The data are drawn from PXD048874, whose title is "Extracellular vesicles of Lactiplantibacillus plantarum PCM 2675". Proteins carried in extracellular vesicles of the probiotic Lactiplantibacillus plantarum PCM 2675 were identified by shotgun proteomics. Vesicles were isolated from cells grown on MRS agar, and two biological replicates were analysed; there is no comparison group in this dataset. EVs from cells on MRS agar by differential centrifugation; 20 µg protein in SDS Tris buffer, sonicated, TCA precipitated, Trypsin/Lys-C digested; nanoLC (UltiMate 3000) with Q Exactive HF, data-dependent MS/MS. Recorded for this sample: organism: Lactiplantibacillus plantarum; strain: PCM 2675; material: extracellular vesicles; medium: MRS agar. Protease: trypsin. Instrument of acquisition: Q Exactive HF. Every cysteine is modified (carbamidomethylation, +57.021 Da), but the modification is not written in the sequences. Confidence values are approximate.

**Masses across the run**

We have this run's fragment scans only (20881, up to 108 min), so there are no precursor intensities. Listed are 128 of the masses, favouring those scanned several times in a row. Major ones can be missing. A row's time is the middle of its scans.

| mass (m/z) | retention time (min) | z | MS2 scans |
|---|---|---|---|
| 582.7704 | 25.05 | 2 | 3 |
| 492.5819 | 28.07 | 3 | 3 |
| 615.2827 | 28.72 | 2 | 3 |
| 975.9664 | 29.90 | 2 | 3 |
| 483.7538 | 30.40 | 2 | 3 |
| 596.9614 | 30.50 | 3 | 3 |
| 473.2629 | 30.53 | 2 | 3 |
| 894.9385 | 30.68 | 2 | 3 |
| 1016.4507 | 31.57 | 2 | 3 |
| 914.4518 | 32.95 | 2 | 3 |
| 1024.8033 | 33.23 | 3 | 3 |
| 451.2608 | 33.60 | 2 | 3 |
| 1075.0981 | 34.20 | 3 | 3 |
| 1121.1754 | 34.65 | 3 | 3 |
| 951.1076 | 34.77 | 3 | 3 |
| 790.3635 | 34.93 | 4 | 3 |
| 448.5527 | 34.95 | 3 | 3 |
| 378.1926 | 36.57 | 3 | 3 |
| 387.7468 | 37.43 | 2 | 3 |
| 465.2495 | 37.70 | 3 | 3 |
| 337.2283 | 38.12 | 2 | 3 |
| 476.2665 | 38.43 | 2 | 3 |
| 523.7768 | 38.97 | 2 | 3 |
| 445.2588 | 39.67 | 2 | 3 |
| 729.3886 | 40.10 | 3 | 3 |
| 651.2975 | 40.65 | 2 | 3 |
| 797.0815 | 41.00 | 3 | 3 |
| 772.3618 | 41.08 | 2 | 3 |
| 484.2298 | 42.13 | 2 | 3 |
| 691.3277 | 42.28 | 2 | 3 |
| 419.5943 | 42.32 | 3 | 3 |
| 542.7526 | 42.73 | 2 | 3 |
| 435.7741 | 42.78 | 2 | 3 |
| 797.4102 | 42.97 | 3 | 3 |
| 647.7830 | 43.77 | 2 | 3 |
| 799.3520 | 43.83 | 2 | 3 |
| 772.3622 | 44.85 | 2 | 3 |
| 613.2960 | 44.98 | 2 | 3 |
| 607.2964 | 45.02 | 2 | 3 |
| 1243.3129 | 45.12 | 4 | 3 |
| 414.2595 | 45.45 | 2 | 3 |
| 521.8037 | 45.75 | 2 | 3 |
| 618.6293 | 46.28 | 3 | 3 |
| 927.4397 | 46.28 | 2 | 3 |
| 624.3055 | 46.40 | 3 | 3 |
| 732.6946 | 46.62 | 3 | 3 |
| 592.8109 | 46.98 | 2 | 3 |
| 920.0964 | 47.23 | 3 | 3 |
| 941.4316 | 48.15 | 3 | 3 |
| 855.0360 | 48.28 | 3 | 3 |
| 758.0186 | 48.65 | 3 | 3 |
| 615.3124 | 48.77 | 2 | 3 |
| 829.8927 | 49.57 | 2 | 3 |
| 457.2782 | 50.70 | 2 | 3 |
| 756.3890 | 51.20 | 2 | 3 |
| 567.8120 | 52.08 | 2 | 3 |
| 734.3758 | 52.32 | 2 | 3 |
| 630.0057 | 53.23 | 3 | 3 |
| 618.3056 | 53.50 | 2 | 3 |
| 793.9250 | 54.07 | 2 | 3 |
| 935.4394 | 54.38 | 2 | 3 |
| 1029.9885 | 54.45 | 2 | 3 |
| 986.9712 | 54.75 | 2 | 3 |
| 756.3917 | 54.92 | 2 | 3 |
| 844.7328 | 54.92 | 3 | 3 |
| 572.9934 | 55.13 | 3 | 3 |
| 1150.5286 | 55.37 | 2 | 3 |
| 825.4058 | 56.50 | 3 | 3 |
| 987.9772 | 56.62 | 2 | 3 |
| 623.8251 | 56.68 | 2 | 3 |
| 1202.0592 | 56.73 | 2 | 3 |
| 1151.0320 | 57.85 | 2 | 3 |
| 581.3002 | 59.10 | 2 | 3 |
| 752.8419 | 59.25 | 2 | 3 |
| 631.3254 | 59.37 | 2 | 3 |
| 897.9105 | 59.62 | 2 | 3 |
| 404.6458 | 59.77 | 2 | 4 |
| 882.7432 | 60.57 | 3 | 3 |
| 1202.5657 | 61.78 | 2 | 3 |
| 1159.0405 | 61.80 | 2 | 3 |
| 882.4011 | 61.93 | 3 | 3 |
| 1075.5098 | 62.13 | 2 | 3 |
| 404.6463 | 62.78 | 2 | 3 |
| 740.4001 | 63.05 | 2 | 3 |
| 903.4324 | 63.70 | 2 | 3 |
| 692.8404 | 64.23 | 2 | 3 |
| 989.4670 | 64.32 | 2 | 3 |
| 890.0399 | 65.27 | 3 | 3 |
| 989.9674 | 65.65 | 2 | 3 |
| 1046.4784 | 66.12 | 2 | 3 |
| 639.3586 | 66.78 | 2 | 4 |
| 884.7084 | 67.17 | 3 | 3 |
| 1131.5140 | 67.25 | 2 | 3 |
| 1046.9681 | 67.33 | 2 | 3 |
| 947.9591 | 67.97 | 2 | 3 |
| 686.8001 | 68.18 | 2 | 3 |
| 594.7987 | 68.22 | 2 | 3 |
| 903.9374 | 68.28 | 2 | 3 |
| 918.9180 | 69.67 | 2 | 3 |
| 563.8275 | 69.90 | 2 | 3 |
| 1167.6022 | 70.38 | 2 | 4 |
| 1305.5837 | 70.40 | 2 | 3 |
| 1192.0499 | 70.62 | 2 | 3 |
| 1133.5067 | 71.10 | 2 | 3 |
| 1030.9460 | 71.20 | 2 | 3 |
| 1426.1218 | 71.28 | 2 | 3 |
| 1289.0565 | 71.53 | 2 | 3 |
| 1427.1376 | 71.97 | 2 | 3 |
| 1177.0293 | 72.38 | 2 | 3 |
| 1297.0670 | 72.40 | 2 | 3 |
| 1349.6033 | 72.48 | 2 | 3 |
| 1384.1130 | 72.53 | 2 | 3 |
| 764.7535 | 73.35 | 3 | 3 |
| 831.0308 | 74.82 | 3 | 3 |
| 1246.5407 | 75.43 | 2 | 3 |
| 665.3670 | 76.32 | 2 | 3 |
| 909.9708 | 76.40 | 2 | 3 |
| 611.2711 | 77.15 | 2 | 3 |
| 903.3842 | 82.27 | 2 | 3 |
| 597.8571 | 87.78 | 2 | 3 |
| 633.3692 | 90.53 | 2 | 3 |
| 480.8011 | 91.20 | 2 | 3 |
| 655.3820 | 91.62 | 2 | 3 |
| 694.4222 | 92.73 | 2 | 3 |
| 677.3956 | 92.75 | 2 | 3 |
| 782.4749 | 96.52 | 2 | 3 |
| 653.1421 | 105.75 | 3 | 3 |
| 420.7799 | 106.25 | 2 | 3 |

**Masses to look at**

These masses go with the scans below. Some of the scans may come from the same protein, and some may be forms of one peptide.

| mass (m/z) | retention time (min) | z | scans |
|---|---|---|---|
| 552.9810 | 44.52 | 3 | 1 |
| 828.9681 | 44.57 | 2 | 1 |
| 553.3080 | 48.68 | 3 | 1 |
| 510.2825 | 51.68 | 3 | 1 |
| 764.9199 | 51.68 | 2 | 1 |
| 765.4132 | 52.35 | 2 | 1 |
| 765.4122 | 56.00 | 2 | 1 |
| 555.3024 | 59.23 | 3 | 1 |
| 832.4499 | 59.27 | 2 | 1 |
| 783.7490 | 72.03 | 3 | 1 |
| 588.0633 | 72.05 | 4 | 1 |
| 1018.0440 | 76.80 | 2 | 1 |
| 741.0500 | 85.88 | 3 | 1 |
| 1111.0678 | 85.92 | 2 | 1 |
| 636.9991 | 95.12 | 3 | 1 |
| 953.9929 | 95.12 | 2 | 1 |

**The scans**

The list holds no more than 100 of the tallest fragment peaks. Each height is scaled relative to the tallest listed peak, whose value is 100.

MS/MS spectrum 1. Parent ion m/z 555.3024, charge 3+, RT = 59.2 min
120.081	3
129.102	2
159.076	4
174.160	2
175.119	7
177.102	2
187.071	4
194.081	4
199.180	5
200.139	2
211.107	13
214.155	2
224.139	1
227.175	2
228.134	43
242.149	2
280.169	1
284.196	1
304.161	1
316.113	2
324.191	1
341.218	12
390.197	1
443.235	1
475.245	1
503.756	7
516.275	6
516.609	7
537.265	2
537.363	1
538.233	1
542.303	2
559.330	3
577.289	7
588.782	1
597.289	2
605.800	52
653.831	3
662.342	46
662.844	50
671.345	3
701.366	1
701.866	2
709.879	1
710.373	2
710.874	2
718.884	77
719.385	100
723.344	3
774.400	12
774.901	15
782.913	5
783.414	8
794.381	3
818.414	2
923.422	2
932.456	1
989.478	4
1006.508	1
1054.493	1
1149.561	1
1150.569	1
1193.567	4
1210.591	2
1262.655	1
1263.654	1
Top candidate: VQLIGFGNFEVRER - 0.99
From: DNA-binding protein HU (JH395_07365, A0A0G9FB10, Lactiplantibacillus plantarum)
Matched peaks: 120.081 is immonium F, 175.119 is y1, 199.180 is int LI-CO, 200.139 is a2, 211.107 is b2-NH3, 214.155 is int QL-CO, 227.175 is int LI, 228.134 is b2, 242.149 is int QL, 280.169 is y4++, 284.196 is int LIG, 304.161 is y2, 324.191 is b3-NH3, 341.218 is b3, 443.235 is y3-NH3, 475.245 is y7++, 503.756 is y8++, 542.303 is y4-NH3, 559.330 is y4, 577.289 is y9++, 597.289 is y10-NH3++, 605.800 is y10++, 653.831 is y11-NH3++, 662.342 is y11++, 662.844 is y11++ 13C, 671.345 is y5-NH3, 709.879 is y12-H2O++, 710.373 is y12-NH3++, 710.874 is y12-NH3++ 13C, 718.884 is y12++, 719.385 is y12++ 13C, 774.400 is y13-NH3++, 774.901 is y13-NH3++ 13C, 782.913 is y13++, 783.414 is y13++ 13C, 818.414 is y6-NH3, 932.456 is y7-NH3, 989.478 is y8-NH3, 1006.508 is y8, 1193.567 is y10-NH3, 1210.591 is y10

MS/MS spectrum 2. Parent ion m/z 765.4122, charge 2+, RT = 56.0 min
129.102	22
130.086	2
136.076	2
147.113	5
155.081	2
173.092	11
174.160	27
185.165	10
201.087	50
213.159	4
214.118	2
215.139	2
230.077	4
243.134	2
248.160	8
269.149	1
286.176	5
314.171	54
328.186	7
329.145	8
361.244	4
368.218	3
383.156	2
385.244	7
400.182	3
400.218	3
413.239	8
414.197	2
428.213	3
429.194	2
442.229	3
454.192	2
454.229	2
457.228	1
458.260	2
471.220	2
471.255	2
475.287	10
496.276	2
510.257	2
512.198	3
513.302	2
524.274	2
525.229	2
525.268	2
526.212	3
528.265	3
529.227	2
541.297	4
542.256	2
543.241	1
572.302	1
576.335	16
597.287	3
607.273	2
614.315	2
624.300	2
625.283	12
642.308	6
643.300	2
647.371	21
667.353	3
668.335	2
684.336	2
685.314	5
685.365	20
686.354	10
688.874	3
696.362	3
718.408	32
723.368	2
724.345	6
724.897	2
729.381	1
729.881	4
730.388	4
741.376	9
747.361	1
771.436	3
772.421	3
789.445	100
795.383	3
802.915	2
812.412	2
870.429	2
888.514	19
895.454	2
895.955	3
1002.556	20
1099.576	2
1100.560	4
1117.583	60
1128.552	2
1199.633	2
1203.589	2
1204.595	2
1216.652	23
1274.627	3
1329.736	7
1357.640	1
Top candidate: AELVN[+0.9840]NVAAATNLTK - 0.99
From: DNA-binding protein HU (JH395_07365, A0A0G9FB10, Lactiplantibacillus plantarum)
Matched peaks: 129.102 is y1-H2O, 130.086 is y1-NH3, 147.113 is y1, 173.092 is a2, 185.165 is int LV-CO, 201.087 is b2, 213.159 is int LV, 214.118 is int NV, 215.139 is int LT, 230.077 is int N[+0.9840]N, 243.134 is int EL, 248.160 is y2, 286.176 is a3, 314.171 is b3, 328.186 is int LVN[+0.9840], 329.145 is int VN[+0.9840]N, 361.244 is y3, 385.244 is a4, 400.182 is int N[+0.9840]NVA, 400.218 is int ATNL, 413.239 is b4, 428.213 is int VN[+0.9840]NV, 442.229 is int LVN[+0.9840]N, 457.228 is int ELVN[+0.9840], 458.260 is y4-NH3, 475.287 is y4, 510.257 is b5-H2O, 528.265 is b5, 576.335 is y5, 614.315 is a6, 624.300 is b6-H2O, 625.283 is b6-NH3, 642.308 is b6, 647.371 is y6, 718.408 is y7, 723.368 is b7-H2O, 724.345 is b7-NH3, 741.376 is b7, 771.436 is y8-H2O, 772.421 is y8-NH3, 789.445 is y8, 795.383 is b8-NH3, 812.412 is b8, 888.514 is y9, 1002.556 is y10, 1099.576 is y11-H2O, 1100.560 is y11-NH3, 1117.583 is y11, 1199.633 is y12-NH3, 1216.652 is y12, 1329.736 is y13

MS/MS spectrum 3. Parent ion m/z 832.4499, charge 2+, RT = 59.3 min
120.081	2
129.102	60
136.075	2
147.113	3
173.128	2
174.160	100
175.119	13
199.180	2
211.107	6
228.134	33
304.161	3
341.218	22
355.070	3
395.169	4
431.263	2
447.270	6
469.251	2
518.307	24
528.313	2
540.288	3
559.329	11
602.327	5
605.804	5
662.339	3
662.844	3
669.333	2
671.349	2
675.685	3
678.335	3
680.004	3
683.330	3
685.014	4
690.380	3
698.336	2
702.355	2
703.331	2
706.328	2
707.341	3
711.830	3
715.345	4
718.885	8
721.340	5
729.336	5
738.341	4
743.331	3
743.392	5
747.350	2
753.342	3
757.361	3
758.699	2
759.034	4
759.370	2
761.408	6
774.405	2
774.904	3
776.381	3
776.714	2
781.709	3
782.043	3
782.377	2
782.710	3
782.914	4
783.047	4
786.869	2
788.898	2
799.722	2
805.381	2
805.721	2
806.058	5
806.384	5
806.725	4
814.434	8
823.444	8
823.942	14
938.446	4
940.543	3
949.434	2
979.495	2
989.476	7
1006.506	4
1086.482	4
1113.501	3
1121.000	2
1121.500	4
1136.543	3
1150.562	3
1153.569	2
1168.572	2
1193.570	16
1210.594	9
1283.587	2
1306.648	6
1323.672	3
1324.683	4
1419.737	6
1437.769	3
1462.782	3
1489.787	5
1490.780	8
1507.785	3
The same neutral mass as scan 1, at another charge and at about the same time. The peaks in common include that scan's y2, y4, y8, y10, y10++, y11++, y12++ and y13++.
Top candidate: VQLIGFGNFEVRER - 0.99
From: DNA-binding protein HU (JH395_07365, A0A0G9FB10, Lactiplantibacillus plantarum)
Matched peaks: 120.081 is immonium F, 175.119 is y1, 211.107 is b2-NH3, 228.134 is b2, 304.161 is y2, 341.218 is b3, 431.263 is int LIGF, 559.329 is y4, 605.804 is y10++, 662.339 is y11++, 662.844 is y11++ 13C, 671.349 is y5-NH3, 718.885 is y12++, 774.405 is y13-NH3++, 774.904 is y13-NH3++ 13C, 782.914 is y13++, 823.444 is parent-H2O++, 823.942 is parent-NH3++, 989.476 is y8-NH3, 1006.506 is y8, 1136.543 is y9-NH3, 1153.569 is y9, 1193.570 is y10-NH3, 1210.594 is y10, 1306.648 is y11-NH3, 1323.672 is y11, 1324.683 is y11 13C, 1419.737 is y12-NH3, 1489.787 is b13, 1490.780 is b13 13C

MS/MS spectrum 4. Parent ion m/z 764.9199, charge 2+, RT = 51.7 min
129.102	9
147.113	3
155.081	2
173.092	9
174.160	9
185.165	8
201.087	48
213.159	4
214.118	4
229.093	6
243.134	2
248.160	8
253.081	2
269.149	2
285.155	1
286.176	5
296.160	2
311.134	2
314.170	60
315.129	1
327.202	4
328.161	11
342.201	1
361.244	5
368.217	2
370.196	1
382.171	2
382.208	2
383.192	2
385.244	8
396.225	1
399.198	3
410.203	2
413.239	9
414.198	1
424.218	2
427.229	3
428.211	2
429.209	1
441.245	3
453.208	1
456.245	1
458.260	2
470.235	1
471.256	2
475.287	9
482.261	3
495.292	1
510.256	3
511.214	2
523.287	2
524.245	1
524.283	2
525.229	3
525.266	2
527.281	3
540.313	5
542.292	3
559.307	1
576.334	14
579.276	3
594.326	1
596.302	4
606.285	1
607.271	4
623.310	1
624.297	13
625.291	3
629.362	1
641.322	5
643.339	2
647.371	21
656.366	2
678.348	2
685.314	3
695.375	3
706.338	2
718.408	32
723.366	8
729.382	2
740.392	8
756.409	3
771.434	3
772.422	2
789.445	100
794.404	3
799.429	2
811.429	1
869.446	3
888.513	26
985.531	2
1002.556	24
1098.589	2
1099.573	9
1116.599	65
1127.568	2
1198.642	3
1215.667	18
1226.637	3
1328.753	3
Against scan 2, the neutral mass is about 0.98 Da lighter. Recurring here: that scan's y3, y4, y5, y6, y7, y8, y9 and y10. Moved by the same mass: scan 2's b5 to 527.281, b6 to 641.322, b7 to 740.392, b8 to 811.429, y11 to 1116.599.
Top candidate: AELVNNVAAATNLTK - 0.99
From: DNA-binding protein HU (JH395_07365, A0A0G9FB10, Lactiplantibacillus plantarum)
Matched peaks: 129.102 is y1-H2O, 147.113 is y1, 173.092 is a2, 185.165 is int LV-CO, 201.087 is b2, 213.159 is int LV, 214.118 is int VN, 229.093 is int NN, 243.134 is int EL, 248.160 is y2, 285.155 is int NVA, 286.176 is a3, 296.160 is b3-H2O, 314.170 is b3, 327.202 is int LVN, 328.161 is int VNN, 342.201 is int ELV, 361.244 is y3, 385.244 is a4, 399.198 is int NNVA, 413.239 is b4, 427.229 is int VNNV, 441.245 is int LVNN, 456.245 is int ELVN, 458.260 is y4-NH3, 475.287 is y4, 510.256 is b5-NH3, 527.281 is b5, 559.307 is y5-NH3, 576.334 is y5, 623.310 is b6-H2O, 624.297 is b6-NH3, 629.362 is y6-H2O, 641.322 is b6, 647.371 is y6, 656.366 is y13-NH3++, 718.408 is y7, 723.366 is b7-NH3, 740.392 is b7, 756.409 is parent-NH3++, 771.434 is y8-H2O, 772.422 is y8-NH3, 789.445 is y8, 794.404 is b8-NH3, 811.429 is b8, 888.513 is y9, 985.531 is y10-NH3, 1002.556 is y10, 1098.589 is y11-H2O, 1099.573 is y11-NH3, 1116.599 is y11, 1198.642 is y12-NH3, 1215.667 is y12, 1328.753 is y13

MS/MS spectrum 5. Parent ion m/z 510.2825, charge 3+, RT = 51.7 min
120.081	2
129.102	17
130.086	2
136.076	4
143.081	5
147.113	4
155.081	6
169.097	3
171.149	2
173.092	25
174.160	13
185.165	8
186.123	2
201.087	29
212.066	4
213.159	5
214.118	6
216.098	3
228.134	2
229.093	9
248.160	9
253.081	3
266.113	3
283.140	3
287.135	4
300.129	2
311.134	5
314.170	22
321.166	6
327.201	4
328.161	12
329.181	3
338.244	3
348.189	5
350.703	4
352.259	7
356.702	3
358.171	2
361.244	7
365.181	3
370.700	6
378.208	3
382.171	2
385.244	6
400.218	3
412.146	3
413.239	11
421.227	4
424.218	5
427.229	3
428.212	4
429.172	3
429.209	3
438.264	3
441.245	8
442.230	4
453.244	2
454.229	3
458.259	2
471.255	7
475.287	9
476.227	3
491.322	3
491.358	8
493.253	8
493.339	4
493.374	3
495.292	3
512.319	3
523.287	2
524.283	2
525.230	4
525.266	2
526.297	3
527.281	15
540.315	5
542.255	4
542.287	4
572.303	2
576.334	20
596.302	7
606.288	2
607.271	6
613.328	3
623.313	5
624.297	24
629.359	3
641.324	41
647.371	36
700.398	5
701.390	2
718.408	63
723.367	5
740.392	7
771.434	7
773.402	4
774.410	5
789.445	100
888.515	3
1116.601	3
Same neutral mass as scan 4, at another charge and at about the same time. Shared peaks include scan 4's y3, y4, y5, y6, y7, y8, y9 and y11.
Top candidate: AELVNNVAAATNLTK - 0.99
From: DNA-binding protein HU (JH395_07365, A0A0G9FB10, Lactiplantibacillus plantarum)
Matched peaks: 129.102 is y1-H2O, 130.086 is y1-NH3, 143.081 is int AA, 147.113 is y1, 173.092 is a2, 185.165 is int LV-CO, 186.123 is int VN-CO, 201.087 is b2, 213.159 is int LV, 214.118 is int VN, 216.098 is int TN, 228.134 is int NL, 229.093 is int NN, 248.160 is y2, 287.135 is int ATN, 314.170 is b3, 327.201 is int LVN, 328.161 is int VNN, 329.181 is int TNL, 350.703 is y7-H2O++, 358.171 is int AATN, 361.244 is y3, 385.244 is a4, 400.218 is int ATNL, 413.239 is b4, 427.229 is int VNNV, 441.245 is int LVNN, 458.259 is y4-NH3, 475.287 is y4, 527.281 is b5, 576.334 is y5, 613.328 is a6, 623.313 is b6-H2O, 624.297 is b6-NH3, 629.359 is y6-H2O, 641.324 is b6, 647.371 is y6, 700.398 is y7-H2O, 718.408 is y7, 723.367 is b7-NH3, 740.392 is b7, 771.434 is y8-H2O, 789.445 is y8, 888.515 is y9, 1116.601 is y11

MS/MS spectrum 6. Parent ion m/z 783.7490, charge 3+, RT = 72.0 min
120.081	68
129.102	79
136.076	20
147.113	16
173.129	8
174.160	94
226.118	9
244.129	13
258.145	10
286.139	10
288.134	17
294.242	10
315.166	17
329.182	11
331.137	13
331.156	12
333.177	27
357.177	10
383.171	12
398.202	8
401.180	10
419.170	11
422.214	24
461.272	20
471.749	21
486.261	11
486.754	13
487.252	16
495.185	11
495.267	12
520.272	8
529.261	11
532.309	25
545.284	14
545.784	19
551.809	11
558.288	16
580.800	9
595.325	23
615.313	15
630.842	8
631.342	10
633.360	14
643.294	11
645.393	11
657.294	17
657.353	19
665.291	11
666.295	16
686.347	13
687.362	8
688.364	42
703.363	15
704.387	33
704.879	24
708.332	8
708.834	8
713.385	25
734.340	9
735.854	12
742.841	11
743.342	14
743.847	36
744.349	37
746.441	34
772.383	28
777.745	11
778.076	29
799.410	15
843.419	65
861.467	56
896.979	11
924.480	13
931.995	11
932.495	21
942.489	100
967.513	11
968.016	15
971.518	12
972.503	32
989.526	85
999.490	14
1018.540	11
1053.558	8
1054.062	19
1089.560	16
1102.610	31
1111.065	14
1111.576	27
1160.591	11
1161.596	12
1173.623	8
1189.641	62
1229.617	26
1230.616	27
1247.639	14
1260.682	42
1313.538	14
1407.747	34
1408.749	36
Top candidate: KDATAAVDAVFASIQDTLAKGEK - 0.99
From: DNA-binding protein HU (JH395_07365, A0A0G9FB10, Lactiplantibacillus plantarum)
Matched peaks: 120.081 is immonium F, 129.102 is y1-H2O, 147.113 is y1, 226.118 is b2-H2O, 244.129 is b2, 258.145 is y2-H2O, 286.139 is int AVD, 315.166 is b3, 329.182 is b7++, 333.177 is y3, 357.177 is int IQD, 398.202 is b4-H2O, 422.214 is b9++, 461.272 is y4, 471.749 is b10++, 486.261 is y9-H2O++, 486.754 is y9-NH3++, 487.252 is b5, 495.267 is y9++, 532.309 is y5, 545.284 is b11++, 545.784 is b11++ 13C, 551.809 is y10++, 558.288 is b6, 580.800 is b12++, 595.325 is y11++, 615.313 is b13-H2O++, 630.842 is y12++, 631.342 is y12++ 13C, 645.393 is y6, 657.353 is b7, 746.441 is y7, 772.383 is b8, 777.745 is parent-H2O+++, 778.076 is parent-NH3+++, 843.419 is b9, 861.467 is y8, 924.480 is b10-H2O, 931.995 is y18++, 932.495 is y18++ 13C, 942.489 is b10, 967.513 is y19++, 968.016 is y19++ 13C, 971.518 is y9-H2O, 972.503 is y9-NH3, 989.526 is y9, 1053.558 is y21++, 1054.062 is y21++ 13C, 1089.560 is b11, 1102.610 is y10, 1111.065 is y22++, 1111.576 is y22++ 13C, 1160.591 is b12, 1161.596 is b12 13C, 1189.641 is y11, 1229.617 is b13-H2O, 1230.616 is b13-H2O 13C, 1260.682 is y12, 1407.747 is y13, 1408.749 is y13 13C

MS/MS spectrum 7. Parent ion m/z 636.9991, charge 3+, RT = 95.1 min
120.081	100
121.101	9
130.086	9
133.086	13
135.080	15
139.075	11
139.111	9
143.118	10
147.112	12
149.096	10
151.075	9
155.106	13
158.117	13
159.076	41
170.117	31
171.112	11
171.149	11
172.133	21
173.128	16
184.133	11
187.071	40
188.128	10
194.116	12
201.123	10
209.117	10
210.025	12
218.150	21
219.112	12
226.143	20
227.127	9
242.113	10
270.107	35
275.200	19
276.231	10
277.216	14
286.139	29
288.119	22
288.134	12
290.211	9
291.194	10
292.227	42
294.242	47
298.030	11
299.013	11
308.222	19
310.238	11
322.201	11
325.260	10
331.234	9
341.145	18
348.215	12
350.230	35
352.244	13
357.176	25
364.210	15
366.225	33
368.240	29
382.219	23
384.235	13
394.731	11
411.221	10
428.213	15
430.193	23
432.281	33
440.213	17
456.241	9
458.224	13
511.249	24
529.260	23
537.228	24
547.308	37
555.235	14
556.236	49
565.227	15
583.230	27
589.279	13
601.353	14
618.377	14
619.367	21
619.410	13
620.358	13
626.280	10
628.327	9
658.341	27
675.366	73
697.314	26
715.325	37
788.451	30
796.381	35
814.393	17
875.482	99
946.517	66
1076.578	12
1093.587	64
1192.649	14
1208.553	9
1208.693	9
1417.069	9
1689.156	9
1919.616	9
Top candidate: DATAAVDAVFASIQDTLAK isolated at M+2 - 0.99
From: DNA-binding protein HU (JH395_07365, A0A0G9FB10, Lactiplantibacillus plantarum)
Matched peaks: 120.081 is immonium F, 130.086 is y1-NH3, 143.118 is int AV-CO, 147.112 is y1, 159.076 is a2, 171.112 is int AV, 187.071 is b2, 201.123 is y2-NH3, 218.150 is y2, 219.112 is int FA, 270.107 is b3-H2O, 286.139 is int AVD, 288.119 is b3, 331.234 is y3, 341.145 is b4-H2O, 357.176 is int IQD, 394.731 is y7++, 430.193 is b5, 432.281 is y4, 458.224 is int IQDT, 511.249 is b6-H2O, 529.260 is b6, 547.308 is y5, 626.280 is b7-H2O, 658.341 is y6-NH3, 675.366 is y6, 697.314 is b8-H2O, 715.325 is b8, 788.451 is y7, 796.381 is b9-H2O, 814.393 is b9, 875.482 is y8, 946.517 is y9, 1093.587 is y10, 1192.649 is y11

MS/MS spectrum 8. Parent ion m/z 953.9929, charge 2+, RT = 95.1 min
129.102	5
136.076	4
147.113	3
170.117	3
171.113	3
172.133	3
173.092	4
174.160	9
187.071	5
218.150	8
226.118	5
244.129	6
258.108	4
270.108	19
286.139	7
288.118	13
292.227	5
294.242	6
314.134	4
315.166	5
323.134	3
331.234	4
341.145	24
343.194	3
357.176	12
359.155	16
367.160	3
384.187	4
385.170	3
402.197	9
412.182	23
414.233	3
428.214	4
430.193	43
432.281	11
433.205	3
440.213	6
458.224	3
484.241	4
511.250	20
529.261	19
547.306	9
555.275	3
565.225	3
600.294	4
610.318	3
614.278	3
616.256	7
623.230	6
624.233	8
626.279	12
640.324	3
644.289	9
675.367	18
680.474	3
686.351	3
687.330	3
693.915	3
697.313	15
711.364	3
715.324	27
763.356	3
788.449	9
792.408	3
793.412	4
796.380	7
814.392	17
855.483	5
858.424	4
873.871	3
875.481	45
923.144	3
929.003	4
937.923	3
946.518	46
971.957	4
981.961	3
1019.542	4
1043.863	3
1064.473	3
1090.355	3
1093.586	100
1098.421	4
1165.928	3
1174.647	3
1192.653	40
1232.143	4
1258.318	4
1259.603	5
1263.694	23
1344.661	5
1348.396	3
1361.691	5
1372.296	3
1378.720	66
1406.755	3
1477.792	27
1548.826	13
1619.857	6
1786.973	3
Top candidate: DATAAVDAVFASIQDTLAK - 0.99
From: DNA-binding protein HU (JH395_07365, A0A0G9FB10, Lactiplantibacillus plantarum)
Matched peaks: 129.102 is y1-H2O, 147.113 is y1, 171.113 is int AV, 173.092 is int AT, 187.071 is b2, 218.150 is y2, 226.118 is int ATA-H2O, 244.129 is int ATA, 270.108 is b3-H2O, 286.139 is int AVD, 288.118 is b3, 315.166 is int ATAA, 331.234 is y3, 341.145 is b4-H2O, 343.194 is int TAAV, 357.176 is int IQD, 359.155 is b4, 402.197 is a5, 412.182 is b5-H2O, 430.193 is b5, 432.281 is y4, 433.205 is int DAVF, 458.224 is int IQDT, 511.250 is b6-H2O, 529.261 is b6, 547.306 is y5, 626.279 is b7-H2O, 644.289 is b7, 675.367 is y6, 687.330 is a8, 697.313 is b8-H2O, 715.324 is b8, 788.449 is y7, 796.380 is b9-H2O, 814.392 is b9, 875.481 is y8, 946.518 is y9, 1093.586 is y10, 1174.647 is y11-H2O, 1192.653 is y11, 1263.694 is y12, 1361.691 is y13-NH3, 1378.720 is y13, 1477.792 is y14, 1548.826 is y15, 1619.857 is y16

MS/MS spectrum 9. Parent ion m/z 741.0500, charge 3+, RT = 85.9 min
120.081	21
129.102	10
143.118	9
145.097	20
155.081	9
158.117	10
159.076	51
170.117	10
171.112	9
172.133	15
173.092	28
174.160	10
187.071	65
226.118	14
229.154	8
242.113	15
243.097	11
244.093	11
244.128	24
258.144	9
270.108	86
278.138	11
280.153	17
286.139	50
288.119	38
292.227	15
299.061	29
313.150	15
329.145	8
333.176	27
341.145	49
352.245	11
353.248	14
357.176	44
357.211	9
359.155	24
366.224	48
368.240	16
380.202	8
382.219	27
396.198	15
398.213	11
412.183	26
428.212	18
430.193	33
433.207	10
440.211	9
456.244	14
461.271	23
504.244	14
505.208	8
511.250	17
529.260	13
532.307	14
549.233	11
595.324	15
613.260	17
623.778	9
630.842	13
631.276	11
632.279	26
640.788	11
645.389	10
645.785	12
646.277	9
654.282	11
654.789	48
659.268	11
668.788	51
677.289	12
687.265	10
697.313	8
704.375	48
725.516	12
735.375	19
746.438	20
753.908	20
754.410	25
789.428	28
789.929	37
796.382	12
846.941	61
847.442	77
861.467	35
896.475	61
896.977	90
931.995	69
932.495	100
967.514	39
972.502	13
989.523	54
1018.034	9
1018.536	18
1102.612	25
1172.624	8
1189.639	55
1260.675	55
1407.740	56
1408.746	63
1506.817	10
Relative to scan 6, the neutral mass is about 128.10 Da lighter. The peaks in common include that scan's y10, y11, y11++, y12, y12++, y13, y18++ and y19++. Moved by the same mass: that scan's b3 to 187.071 (b2 here), b5 to 359.155 (b4 here), b6 to 430.193 (b5 here), b7 to 529.260 (b6 here).
Top candidate: DATAAVDAVFASIQDTLAKGEK - 0.99
From: DNA-binding protein HU (JH395_07365, A0A0G9FB10, Lactiplantibacillus plantarum)
Matched peaks: 120.081 is immonium F, 129.102 is y1-H2O, 143.118 is int AV-CO, 145.097 is int AT-CO, 155.081 is int AT-H2O, 159.076 is a2, 171.112 is int AV, 173.092 is int AT, 187.071 is b2, 226.118 is int ATA-H2O, 244.093 is int QD, 244.128 is int ATA, 258.144 is y2-H2O, 270.108 is b3-H2O, 286.139 is int AVD, 288.119 is b3, 333.176 is y3, 341.145 is b4-H2O, 357.176 is int IQD, 359.155 is b4, 412.183 is b5-H2O, 430.193 is b5, 433.207 is int DAVF, 461.271 is y4, 511.250 is b6-H2O, 529.260 is b6, 532.307 is y5, 595.324 is y11++, 630.842 is y12++, 645.389 is y6, 697.313 is b8-H2O, 704.375 is y13++, 735.375 is parent-NH3+++, 746.438 is y7, 753.908 is y14++, 754.410 is y14++ 13C, 789.428 is y15++, 789.929 is y15++ 13C, 796.382 is b9-H2O, 846.941 is y16++, 847.442 is y16++ 13C, 861.467 is y8, 896.475 is y17++, 896.977 is y17++ 13C, 931.995 is y18++, 932.495 is y18++ 13C, 967.514 is y19++, 972.502 is y9-NH3, 989.523 is y9, 1018.034 is y20++, 1018.536 is y20++ 13C, 1102.612 is y10, 1189.639 is y11, 1260.675 is y12, 1407.740 is y13, 1408.746 is y13 13C, 1506.817 is y14

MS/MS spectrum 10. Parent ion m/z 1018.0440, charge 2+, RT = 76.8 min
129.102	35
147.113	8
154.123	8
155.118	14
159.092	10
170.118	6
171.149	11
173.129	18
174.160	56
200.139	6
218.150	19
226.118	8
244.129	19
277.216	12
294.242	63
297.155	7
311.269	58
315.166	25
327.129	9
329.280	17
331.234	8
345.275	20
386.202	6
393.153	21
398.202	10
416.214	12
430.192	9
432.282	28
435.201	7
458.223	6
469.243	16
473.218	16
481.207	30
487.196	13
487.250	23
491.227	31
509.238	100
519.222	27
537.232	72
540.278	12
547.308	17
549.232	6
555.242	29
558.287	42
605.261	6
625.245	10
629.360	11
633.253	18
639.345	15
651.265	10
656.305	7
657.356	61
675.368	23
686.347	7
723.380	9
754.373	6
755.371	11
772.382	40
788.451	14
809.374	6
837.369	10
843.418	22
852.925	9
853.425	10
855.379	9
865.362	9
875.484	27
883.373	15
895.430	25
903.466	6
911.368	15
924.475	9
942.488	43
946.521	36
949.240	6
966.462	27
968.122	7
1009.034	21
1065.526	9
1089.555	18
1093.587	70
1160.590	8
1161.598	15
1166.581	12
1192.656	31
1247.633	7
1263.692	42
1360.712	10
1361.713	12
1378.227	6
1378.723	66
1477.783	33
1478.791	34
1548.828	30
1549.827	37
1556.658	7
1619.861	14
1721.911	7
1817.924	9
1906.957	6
Relative to scan 8, the neutral mass is about 128.10 Da heavier. Recurring here: that scan's y9, y10, y11, y12, y13, y14, y15 and y16. Moved by the same mass: scan 8's b2 to 315.166 (b3 here), b3 to 416.214 (b4 here), b4 to 487.250 (b5 here), b5 to 558.287 (b6 here), b6 to 657.356 (b7 here).
Top candidate: KDATAAVDAVFASIQDTLAK - 0.99
From: DNA-binding protein HU (JH395_07365, A0A0G9FB10, Lactiplantibacillus plantarum)
Matched peaks: 129.102 is y1-H2O, 147.113 is y1, 200.139 is y2-H2O, 218.150 is y2, 226.118 is b2-H2O, 244.129 is b2, 297.155 is b3-H2O, 315.166 is b3, 331.234 is y3, 398.202 is b4-H2O, 416.214 is b4, 432.282 is y4, 458.223 is int IQDT, 469.243 is b5-H2O, 487.250 is b5, 540.278 is b6-H2O, 547.308 is y5, 558.287 is b6, 629.360 is a7, 639.345 is b7-H2O, 657.356 is b7, 675.368 is y6, 754.373 is b8-H2O, 772.382 is b8, 788.451 is y7, 843.418 is b9, 852.925 is b17++, 853.425 is b17++ 13C, 875.484 is y8, 924.475 is b10-H2O, 942.488 is b10, 946.521 is y9, 1009.034 is parent-H2O++, 1089.555 is b11, 1093.587 is y10, 1160.590 is b12, 1192.656 is y11, 1247.633 is b13, 1263.692 is y12, 1360.712 is b14, 1361.713 is b14 13C, 1378.723 is y13, 1477.783 is y14, 1478.791 is y14 13C, 1548.828 is y15, 1549.827 is y15 13C, 1619.861 is y16, 1817.924 is b18

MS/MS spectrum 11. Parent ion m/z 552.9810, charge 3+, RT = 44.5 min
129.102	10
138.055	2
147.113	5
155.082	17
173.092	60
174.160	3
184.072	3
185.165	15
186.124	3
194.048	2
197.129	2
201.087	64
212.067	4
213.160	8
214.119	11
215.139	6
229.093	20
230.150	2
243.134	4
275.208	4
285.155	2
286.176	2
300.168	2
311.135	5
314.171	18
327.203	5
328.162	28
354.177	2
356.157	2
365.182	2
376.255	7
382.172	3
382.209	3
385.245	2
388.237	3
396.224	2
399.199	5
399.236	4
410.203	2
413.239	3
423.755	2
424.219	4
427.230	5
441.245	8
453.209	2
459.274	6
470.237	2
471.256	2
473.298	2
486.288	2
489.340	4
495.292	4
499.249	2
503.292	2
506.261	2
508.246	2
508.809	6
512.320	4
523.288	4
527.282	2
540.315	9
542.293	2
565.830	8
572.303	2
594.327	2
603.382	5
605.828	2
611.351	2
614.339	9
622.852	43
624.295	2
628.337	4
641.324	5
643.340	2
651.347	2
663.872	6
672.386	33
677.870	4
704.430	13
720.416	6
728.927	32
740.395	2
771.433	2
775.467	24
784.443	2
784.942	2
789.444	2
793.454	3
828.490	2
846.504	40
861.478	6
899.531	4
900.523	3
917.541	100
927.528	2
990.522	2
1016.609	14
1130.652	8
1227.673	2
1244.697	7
Relative to scan 5, the neutral mass is about 128.10 Da heavier. Recurring here: that scan's b2, b3, b4, b5, b6, b7 and y1. Shifted by that mass: scan 5's y2 to 376.255 (y3 here), y3 to 489.340 (y4 here), y4 to 603.382 (y5 here), y5 to 704.430 (y6 here), y6 to 775.467 (y7 here).
Top candidate: AELVNNVAAATNLTKK - 0.99
From: DNA-binding protein HU (JH395_07365, A0A0G9FB10, Lactiplantibacillus plantarum)
Matched peaks: 129.102 is y1-H2O, 147.113 is y1, 173.092 is a2, 185.165 is int LV-CO, 186.124 is int VN-CO, 197.129 is int LT-H2O, 201.087 is b2, 213.160 is int LV, 214.119 is int VN, 215.139 is int LT, 229.093 is int NN, 230.150 is int TK, 243.134 is int EL, 275.208 is y2, 285.155 is int NVA, 286.176 is a3, 314.171 is b3, 327.203 is int LVN, 328.162 is int VNN, 376.255 is y3, 385.245 is a4, 388.237 is y7++, 399.199 is int NNVA, 413.239 is b4, 423.755 is y8++, 427.230 is int VNNV, 441.245 is int LVNN, 459.274 is y9++, 486.288 is y14+++, 489.340 is y4, 508.809 is y10++, 527.282 is b5, 565.830 is y11++, 603.382 is y5, 614.339 is y12-NH3++, 622.852 is y12++, 624.295 is b6-NH3, 641.324 is b6, 663.872 is y13-NH3++, 672.386 is y13++, 704.430 is y6, 720.416 is y14-NH3++, 728.927 is y14++, 740.395 is b7, 775.467 is y7, 784.443 is y15-H2O++, 784.942 is y15-NH3++, 793.454 is y15++, 828.490 is y8-H2O, 846.504 is y8, 899.531 is y9-H2O, 900.523 is y9-NH3, 917.541 is y9, 1016.609 is y10, 1130.652 is y11, 1227.673 is y12-NH3, 1244.697 is y12

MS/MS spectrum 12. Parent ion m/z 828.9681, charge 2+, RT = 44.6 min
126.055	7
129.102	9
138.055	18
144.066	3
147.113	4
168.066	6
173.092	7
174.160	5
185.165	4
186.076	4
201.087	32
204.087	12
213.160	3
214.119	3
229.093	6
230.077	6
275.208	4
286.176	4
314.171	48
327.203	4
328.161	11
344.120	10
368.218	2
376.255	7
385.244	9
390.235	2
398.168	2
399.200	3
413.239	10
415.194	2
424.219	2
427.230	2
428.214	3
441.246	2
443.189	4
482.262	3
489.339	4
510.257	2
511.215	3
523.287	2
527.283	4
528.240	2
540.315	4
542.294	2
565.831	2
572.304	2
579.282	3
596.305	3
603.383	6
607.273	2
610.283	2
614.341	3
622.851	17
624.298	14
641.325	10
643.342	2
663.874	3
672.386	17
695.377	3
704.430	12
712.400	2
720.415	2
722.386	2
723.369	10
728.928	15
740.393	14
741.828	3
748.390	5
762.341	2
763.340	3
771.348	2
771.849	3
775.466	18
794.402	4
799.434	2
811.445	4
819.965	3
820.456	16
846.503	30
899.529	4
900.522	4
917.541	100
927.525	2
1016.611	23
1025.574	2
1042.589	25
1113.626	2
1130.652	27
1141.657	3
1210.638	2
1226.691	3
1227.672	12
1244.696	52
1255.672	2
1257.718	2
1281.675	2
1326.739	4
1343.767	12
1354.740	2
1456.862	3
Same neutral mass as scan 11, in a different charge state and at about the same time. Recurring here: that scan's y9, y10, y11, y11++, y12, y12++, y13++ and y14++.
Top candidate: AELVNNVAAATNLTKK - 0.99
From: DNA-binding protein HU (JH395_07365, A0A0G9FB10, Lactiplantibacillus plantarum)
Matched peaks: 129.102 is y1-H2O, 147.113 is y1, 173.092 is a2, 185.165 is int LV-CO, 201.087 is b2, 213.160 is int LV, 214.119 is int VN, 229.093 is int NN, 275.208 is y2, 286.176 is a3, 314.171 is b3, 327.203 is int LVN, 328.161 is int VNN, 376.255 is y3, 385.244 is a4, 399.200 is int NNVA, 413.239 is b4, 427.230 is int VNNV, 441.246 is int LVNN, 489.339 is y4, 510.257 is b5-NH3, 527.283 is b5, 565.831 is y11++, 603.383 is y5, 614.341 is y12-NH3++, 622.851 is y12++, 624.298 is b6-NH3, 641.325 is b6, 663.874 is y13-NH3++, 672.386 is y13++, 704.430 is y6, 712.400 is a7, 720.415 is y14-NH3++, 722.386 is b7-H2O, 723.369 is b7-NH3, 728.928 is y14++, 740.393 is b7, 775.466 is y7, 794.402 is b8-NH3, 819.965 is parent-H2O++, 820.456 is parent-NH3++, 846.503 is y8, 899.529 is y9-H2O, 900.522 is y9-NH3, 917.541 is y9, 1016.611 is y10, 1113.626 is y11-NH3, 1130.652 is y11, 1226.691 is y12-H2O, 1227.672 is y12-NH3, 1244.696 is y12, 1281.675 is b13, 1326.739 is y13-NH3, 1343.767 is y13

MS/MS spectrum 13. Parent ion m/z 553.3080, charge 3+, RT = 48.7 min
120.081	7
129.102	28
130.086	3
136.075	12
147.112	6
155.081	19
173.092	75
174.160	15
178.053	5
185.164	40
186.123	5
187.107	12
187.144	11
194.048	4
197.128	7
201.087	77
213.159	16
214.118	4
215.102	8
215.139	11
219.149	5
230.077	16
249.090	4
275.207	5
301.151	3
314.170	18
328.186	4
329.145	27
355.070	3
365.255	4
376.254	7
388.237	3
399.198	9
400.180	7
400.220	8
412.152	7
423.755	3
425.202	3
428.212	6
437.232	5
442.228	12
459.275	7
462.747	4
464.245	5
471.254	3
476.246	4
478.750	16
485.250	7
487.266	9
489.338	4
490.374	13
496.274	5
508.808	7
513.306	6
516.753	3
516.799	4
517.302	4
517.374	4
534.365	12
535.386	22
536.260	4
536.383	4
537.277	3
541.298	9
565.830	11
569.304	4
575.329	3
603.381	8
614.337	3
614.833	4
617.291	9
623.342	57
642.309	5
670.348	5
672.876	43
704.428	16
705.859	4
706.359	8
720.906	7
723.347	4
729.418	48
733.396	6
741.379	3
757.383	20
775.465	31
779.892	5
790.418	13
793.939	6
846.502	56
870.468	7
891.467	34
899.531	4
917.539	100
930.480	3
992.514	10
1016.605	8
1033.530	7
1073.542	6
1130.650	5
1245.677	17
Relative to scan 12, the neutral mass is about 0.98 Da heavier. The peaks in common include scan 12's y5, y6, y7, y8, y9, y10, y11 and y11++. Moved by the same mass, divided by the ion's charge: that scan's b6 to 642.309, b7 to 741.379, y12 to 1245.677, y12++ to 623.342, y13++ to 672.876.
Top candidate: AELVN[+0.9840]NVAAATNLTKK - 0.98
From: DNA-binding protein HU (JH395_07365, A0A0G9FB10, Lactiplantibacillus plantarum)
Matched peaks: 129.102 is y1-H2O, 130.086 is y1-NH3, 147.112 is y1, 173.092 is a2, 185.164 is int LV-CO, 186.123 is int NV-CO, 187.107 is int VN[+0.9840]-CO, 187.144 is int LT-CO, 197.128 is int LT-H2O, 201.087 is b2, 213.159 is int LV, 214.118 is int NV, 215.102 is int VN[+0.9840], 215.139 is int LT, 230.077 is int N[+0.9840]N, 275.207 is y2, 314.170 is b3, 328.186 is int LVN[+0.9840], 329.145 is int VN[+0.9840]N, 376.254 is y3, 388.237 is y7++, 400.180 is int N[+0.9840]NVA, 400.220 is int ATNL, 423.755 is y8++, 428.212 is int VN[+0.9840]NV, 442.228 is int LVN[+0.9840]N, 459.275 is y9++, 489.338 is y4, 508.808 is y10++, 565.830 is y11++, 603.381 is y5, 614.337 is y12-H2O++, 614.833 is y12-NH3++, 623.342 is y12++, 642.309 is b6, 672.876 is y13++, 704.428 is y6, 720.906 is y14-NH3++, 729.418 is y14++, 741.379 is b7, 775.465 is y7, 793.939 is y15++, 846.502 is y8, 899.531 is y9-H2O, 917.539 is y9, 1016.605 is y10, 1130.650 is y11, 1245.677 is y12

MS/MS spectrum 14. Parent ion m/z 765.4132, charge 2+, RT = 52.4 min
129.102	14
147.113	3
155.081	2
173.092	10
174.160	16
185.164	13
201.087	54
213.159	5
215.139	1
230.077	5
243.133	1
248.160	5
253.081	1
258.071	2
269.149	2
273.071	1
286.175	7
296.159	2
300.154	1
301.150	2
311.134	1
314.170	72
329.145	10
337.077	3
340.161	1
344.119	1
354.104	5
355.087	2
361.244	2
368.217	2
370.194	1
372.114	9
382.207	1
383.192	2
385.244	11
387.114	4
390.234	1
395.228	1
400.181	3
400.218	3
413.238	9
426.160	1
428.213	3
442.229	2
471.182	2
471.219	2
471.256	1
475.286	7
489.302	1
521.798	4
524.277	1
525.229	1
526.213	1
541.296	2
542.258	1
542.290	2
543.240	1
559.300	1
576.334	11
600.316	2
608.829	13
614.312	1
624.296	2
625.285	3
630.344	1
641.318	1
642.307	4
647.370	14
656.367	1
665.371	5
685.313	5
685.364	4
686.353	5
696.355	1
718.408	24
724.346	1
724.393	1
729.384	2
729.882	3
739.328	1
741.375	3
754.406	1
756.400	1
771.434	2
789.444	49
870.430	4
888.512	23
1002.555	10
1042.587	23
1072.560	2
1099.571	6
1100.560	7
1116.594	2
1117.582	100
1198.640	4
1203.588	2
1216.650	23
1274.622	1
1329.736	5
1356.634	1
Same precursor as scan 2, but 4 min earlier. Recurring here: that scan's y6, y7, y8, y9, y10, y11, y12 and y13.
Top candidate: AELVN[+0.9840]NVAAATNLTK - 0.98
From: DNA-binding protein HU (JH395_07365, A0A0G9FB10, Lactiplantibacillus plantarum)
Matched peaks: 129.102 is y1-H2O, 147.113 is y1, 173.092 is a2, 185.164 is int LV-CO, 201.087 is b2, 213.159 is int LV, 215.139 is int LT, 230.077 is int N[+0.9840]N, 243.133 is int EL, 248.160 is y2, 286.175 is a3, 296.159 is b3-H2O, 314.170 is b3, 329.145 is int VN[+0.9840]N, 361.244 is y3, 385.244 is a4, 395.228 is y8++, 400.181 is int N[+0.9840]NVA, 400.218 is int ATNL, 413.238 is b4, 428.213 is int VN[+0.9840]NV, 442.229 is int LVN[+0.9840]N, 475.286 is y4, 559.300 is y11++, 576.334 is y5, 600.316 is y12-NH3++, 608.829 is y12++, 614.312 is a6, 624.296 is b6-H2O, 625.285 is b6-NH3, 630.344 is y6-NH3, 642.307 is b6, 647.370 is y6, 656.367 is y13-H2O++, 665.371 is y13++, 718.408 is y7, 724.346 is b7-NH3, 741.375 is b7, 756.400 is parent-H2O++, 771.434 is y8-H2O, 789.444 is y8, 888.512 is y9, 1002.555 is y10, 1099.571 is y11-H2O, 1100.560 is y11-NH3, 1117.582 is y11, 1198.640 is y12-H2O, 1216.650 is y12, 1329.736 is y13

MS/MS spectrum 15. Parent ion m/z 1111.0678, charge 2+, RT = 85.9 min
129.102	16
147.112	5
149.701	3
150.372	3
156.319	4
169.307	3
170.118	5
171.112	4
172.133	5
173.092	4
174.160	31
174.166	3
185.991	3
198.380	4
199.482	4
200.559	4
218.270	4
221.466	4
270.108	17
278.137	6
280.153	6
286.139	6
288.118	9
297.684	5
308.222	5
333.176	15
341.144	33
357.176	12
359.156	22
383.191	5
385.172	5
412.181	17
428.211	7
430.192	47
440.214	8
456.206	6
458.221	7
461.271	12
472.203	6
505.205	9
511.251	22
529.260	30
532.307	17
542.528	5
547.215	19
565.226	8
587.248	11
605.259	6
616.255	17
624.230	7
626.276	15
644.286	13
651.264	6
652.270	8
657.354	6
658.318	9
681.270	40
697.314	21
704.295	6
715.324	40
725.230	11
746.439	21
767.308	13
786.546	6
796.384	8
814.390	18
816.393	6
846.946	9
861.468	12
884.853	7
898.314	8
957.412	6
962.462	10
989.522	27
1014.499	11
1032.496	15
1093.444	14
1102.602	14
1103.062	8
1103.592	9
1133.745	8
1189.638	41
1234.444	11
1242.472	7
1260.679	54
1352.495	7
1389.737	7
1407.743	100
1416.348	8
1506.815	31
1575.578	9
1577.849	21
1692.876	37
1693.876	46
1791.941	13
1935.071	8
The same neutral mass as scan 9, in a different charge state and at about the same time. Recurring here: that scan's y8, y9, y10, y11, y12, y13, y14 and y16++.
Top candidate: DATAAVDAVFASIQDTLAKGEK - 0.99
From: DNA-binding protein HU (JH395_07365, A0A0G9FB10, Lactiplantibacillus plantarum)
Matched peaks: 129.102 is y1-H2O, 147.112 is y1, 171.112 is int AV, 173.092 is int AT, 270.108 is b3-H2O, 286.139 is int AVD, 288.118 is b3, 333.176 is y3, 341.144 is b4-H2O, 357.176 is int IQD, 359.156 is b4, 412.181 is b5-H2O, 430.192 is b5, 458.221 is int IQDT, 461.271 is y4, 511.251 is b6-H2O, 529.260 is b6, 532.307 is y5, 626.276 is b7-H2O, 644.286 is b7, 697.314 is b8-H2O, 715.324 is b8, 746.439 is y7, 796.384 is b9-H2O, 814.390 is b9, 846.946 is y16++, 861.468 is y8, 989.522 is y9, 1032.496 is b11, 1102.602 is y10, 1189.638 is y11, 1260.679 is y12, 1389.737 is y13-H2O, 1407.743 is y13, 1506.815 is y14, 1577.849 is y15, 1692.876 is y16, 1693.876 is y16 13C, 1791.941 is y17

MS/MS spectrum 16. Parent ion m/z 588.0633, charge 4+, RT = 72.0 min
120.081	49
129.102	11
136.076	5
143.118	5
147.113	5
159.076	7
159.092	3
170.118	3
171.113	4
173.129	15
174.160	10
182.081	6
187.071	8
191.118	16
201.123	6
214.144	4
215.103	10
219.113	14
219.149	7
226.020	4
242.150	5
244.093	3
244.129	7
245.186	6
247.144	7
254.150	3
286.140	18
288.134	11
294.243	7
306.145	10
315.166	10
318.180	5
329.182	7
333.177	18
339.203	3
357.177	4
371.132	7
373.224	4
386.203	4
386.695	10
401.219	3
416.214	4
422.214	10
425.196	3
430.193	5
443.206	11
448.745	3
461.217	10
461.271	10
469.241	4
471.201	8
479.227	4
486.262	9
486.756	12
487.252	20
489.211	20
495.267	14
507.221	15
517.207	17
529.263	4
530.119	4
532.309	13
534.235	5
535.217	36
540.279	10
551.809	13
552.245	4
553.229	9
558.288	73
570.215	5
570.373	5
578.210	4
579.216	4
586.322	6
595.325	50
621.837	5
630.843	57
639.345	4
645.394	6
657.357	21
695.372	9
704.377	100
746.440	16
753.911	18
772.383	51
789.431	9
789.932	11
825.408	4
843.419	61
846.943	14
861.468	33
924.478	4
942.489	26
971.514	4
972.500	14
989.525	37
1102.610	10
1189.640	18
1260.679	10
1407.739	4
Same neutral mass as scan 6, in a different charge state and at about the same time. The peaks in common include that scan's y9++, y10, y10++, y11, y11++, y12, y12++ and y13.
Top candidate: KDATAAVDAVFASIQDTLAKGEK - 0.99
From: DNA-binding protein HU (JH395_07365, A0A0G9FB10, Lactiplantibacillus plantarum)
Matched peaks: 120.081 is immonium F, 129.102 is y1-H2O, 143.118 is int AV-CO, 147.113 is y1, 159.076 is int AS, 171.113 is int AV, 173.129 is int SI-CO, 187.071 is int DA, 191.118 is int FA-CO, 201.123 is int SI, 215.103 is int VD, 219.113 is int FA, 219.149 is int VF-CO, 242.150 is int IQ, 244.093 is int QD, 244.129 is b2, 247.144 is int VF, 286.140 is int AVD, 288.134 is int FAS-H2O, 306.145 is int FAS, 315.166 is b3, 318.180 is int AVF, 329.182 is b7++, 333.177 is y3, 357.177 is int IQD, 386.203 is int AKGE, 386.695 is b8++, 416.214 is b4, 422.214 is b9++, 461.271 is y4, 469.241 is b5-H2O, 486.262 is y9-H2O++, 486.756 is y9-NH3++, 487.252 is b5, 495.267 is y9++, 532.309 is y5, 540.279 is b6-H2O, 551.809 is y10++, 558.288 is b6, 586.322 is y11-H2O++, 595.325 is y11++, 621.837 is y12-H2O++, 630.843 is y12++, 639.345 is b7-H2O, 645.394 is y6, 657.357 is b7, 695.372 is y13-H2O++, 704.377 is y13++, 746.440 is y7, 753.911 is y14++, 772.383 is b8, 789.431 is y15++, 789.932 is y15++ 13C, 825.408 is b9-H2O, 843.419 is b9, 846.943 is y16++, 861.468 is y8, 924.478 is b10-H2O, 942.489 is b10, 971.514 is y9-H2O, 972.500 is y9-NH3, 989.525 is y9, 1102.610 is y10, 1189.640 is y11, 1260.679 is y12, 1407.739 is y13

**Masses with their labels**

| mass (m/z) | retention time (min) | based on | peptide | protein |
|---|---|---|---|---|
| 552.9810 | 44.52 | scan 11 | AELVNNVAAATNLTKK | DNA-binding protein HU (A0A0G9FB10) |
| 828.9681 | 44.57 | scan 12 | AELVNNVAAATNLTKK | DNA-binding protein HU (A0A0G9FB10) |
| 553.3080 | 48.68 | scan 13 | AELVN[+0.9840]NVAAATNLTKK | DNA-binding protein HU (A0A0G9FB10) |
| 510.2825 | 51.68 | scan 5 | AELVNNVAAATNLTK | DNA-binding protein HU (A0A0G9FB10) |
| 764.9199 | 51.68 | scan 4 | AELVNNVAAATNLTK | DNA-binding protein HU (A0A0G9FB10) |
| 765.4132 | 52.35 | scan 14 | AELVN[+0.9840]NVAAATNLTK | DNA-binding protein HU (A0A0G9FB10) |
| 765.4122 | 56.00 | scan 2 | AELVN[+0.9840]NVAAATNLTK | DNA-binding protein HU (A0A0G9FB10) |
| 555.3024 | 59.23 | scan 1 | VQLIGFGNFEVRER | DNA-binding protein HU (A0A0G9FB10) |
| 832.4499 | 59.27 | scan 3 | VQLIGFGNFEVRER | DNA-binding protein HU (A0A0G9FB10) |
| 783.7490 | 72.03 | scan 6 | KDATAAVDAVFASIQDTLAKGEK | DNA-binding protein HU (A0A0G9FB10) |
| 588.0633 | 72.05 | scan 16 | KDATAAVDAVFASIQDTLAKGEK | DNA-binding protein HU (A0A0G9FB10) |
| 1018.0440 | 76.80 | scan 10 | KDATAAVDAVFASIQDTLAK | DNA-binding protein HU (A0A0G9FB10) |
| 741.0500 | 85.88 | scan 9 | DATAAVDAVFASIQDTLAKGEK | DNA-binding protein HU (A0A0G9FB10) |
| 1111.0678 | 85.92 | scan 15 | DATAAVDAVFASIQDTLAKGEK | DNA-binding protein HU (A0A0G9FB10) |
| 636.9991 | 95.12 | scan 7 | DATAAVDAVFASIQDTLAK isolated at M+2 | DNA-binding protein HU (A0A0G9FB10) |
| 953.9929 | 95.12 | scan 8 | DATAAVDAVFASIQDTLAK | DNA-binding protein HU (A0A0G9FB10) |

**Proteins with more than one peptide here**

- Scans 1, 2, 3, 4, 5, 6, 7, 8, 9, 10, 11, 12, 13, 14, 15 and 16: 7 peptides of DNA-binding protein HU (JH395_07365, A0A0G9FB10, Lactiplantibacillus plantarum). These scans cover residues 5-56 of its 91 residues.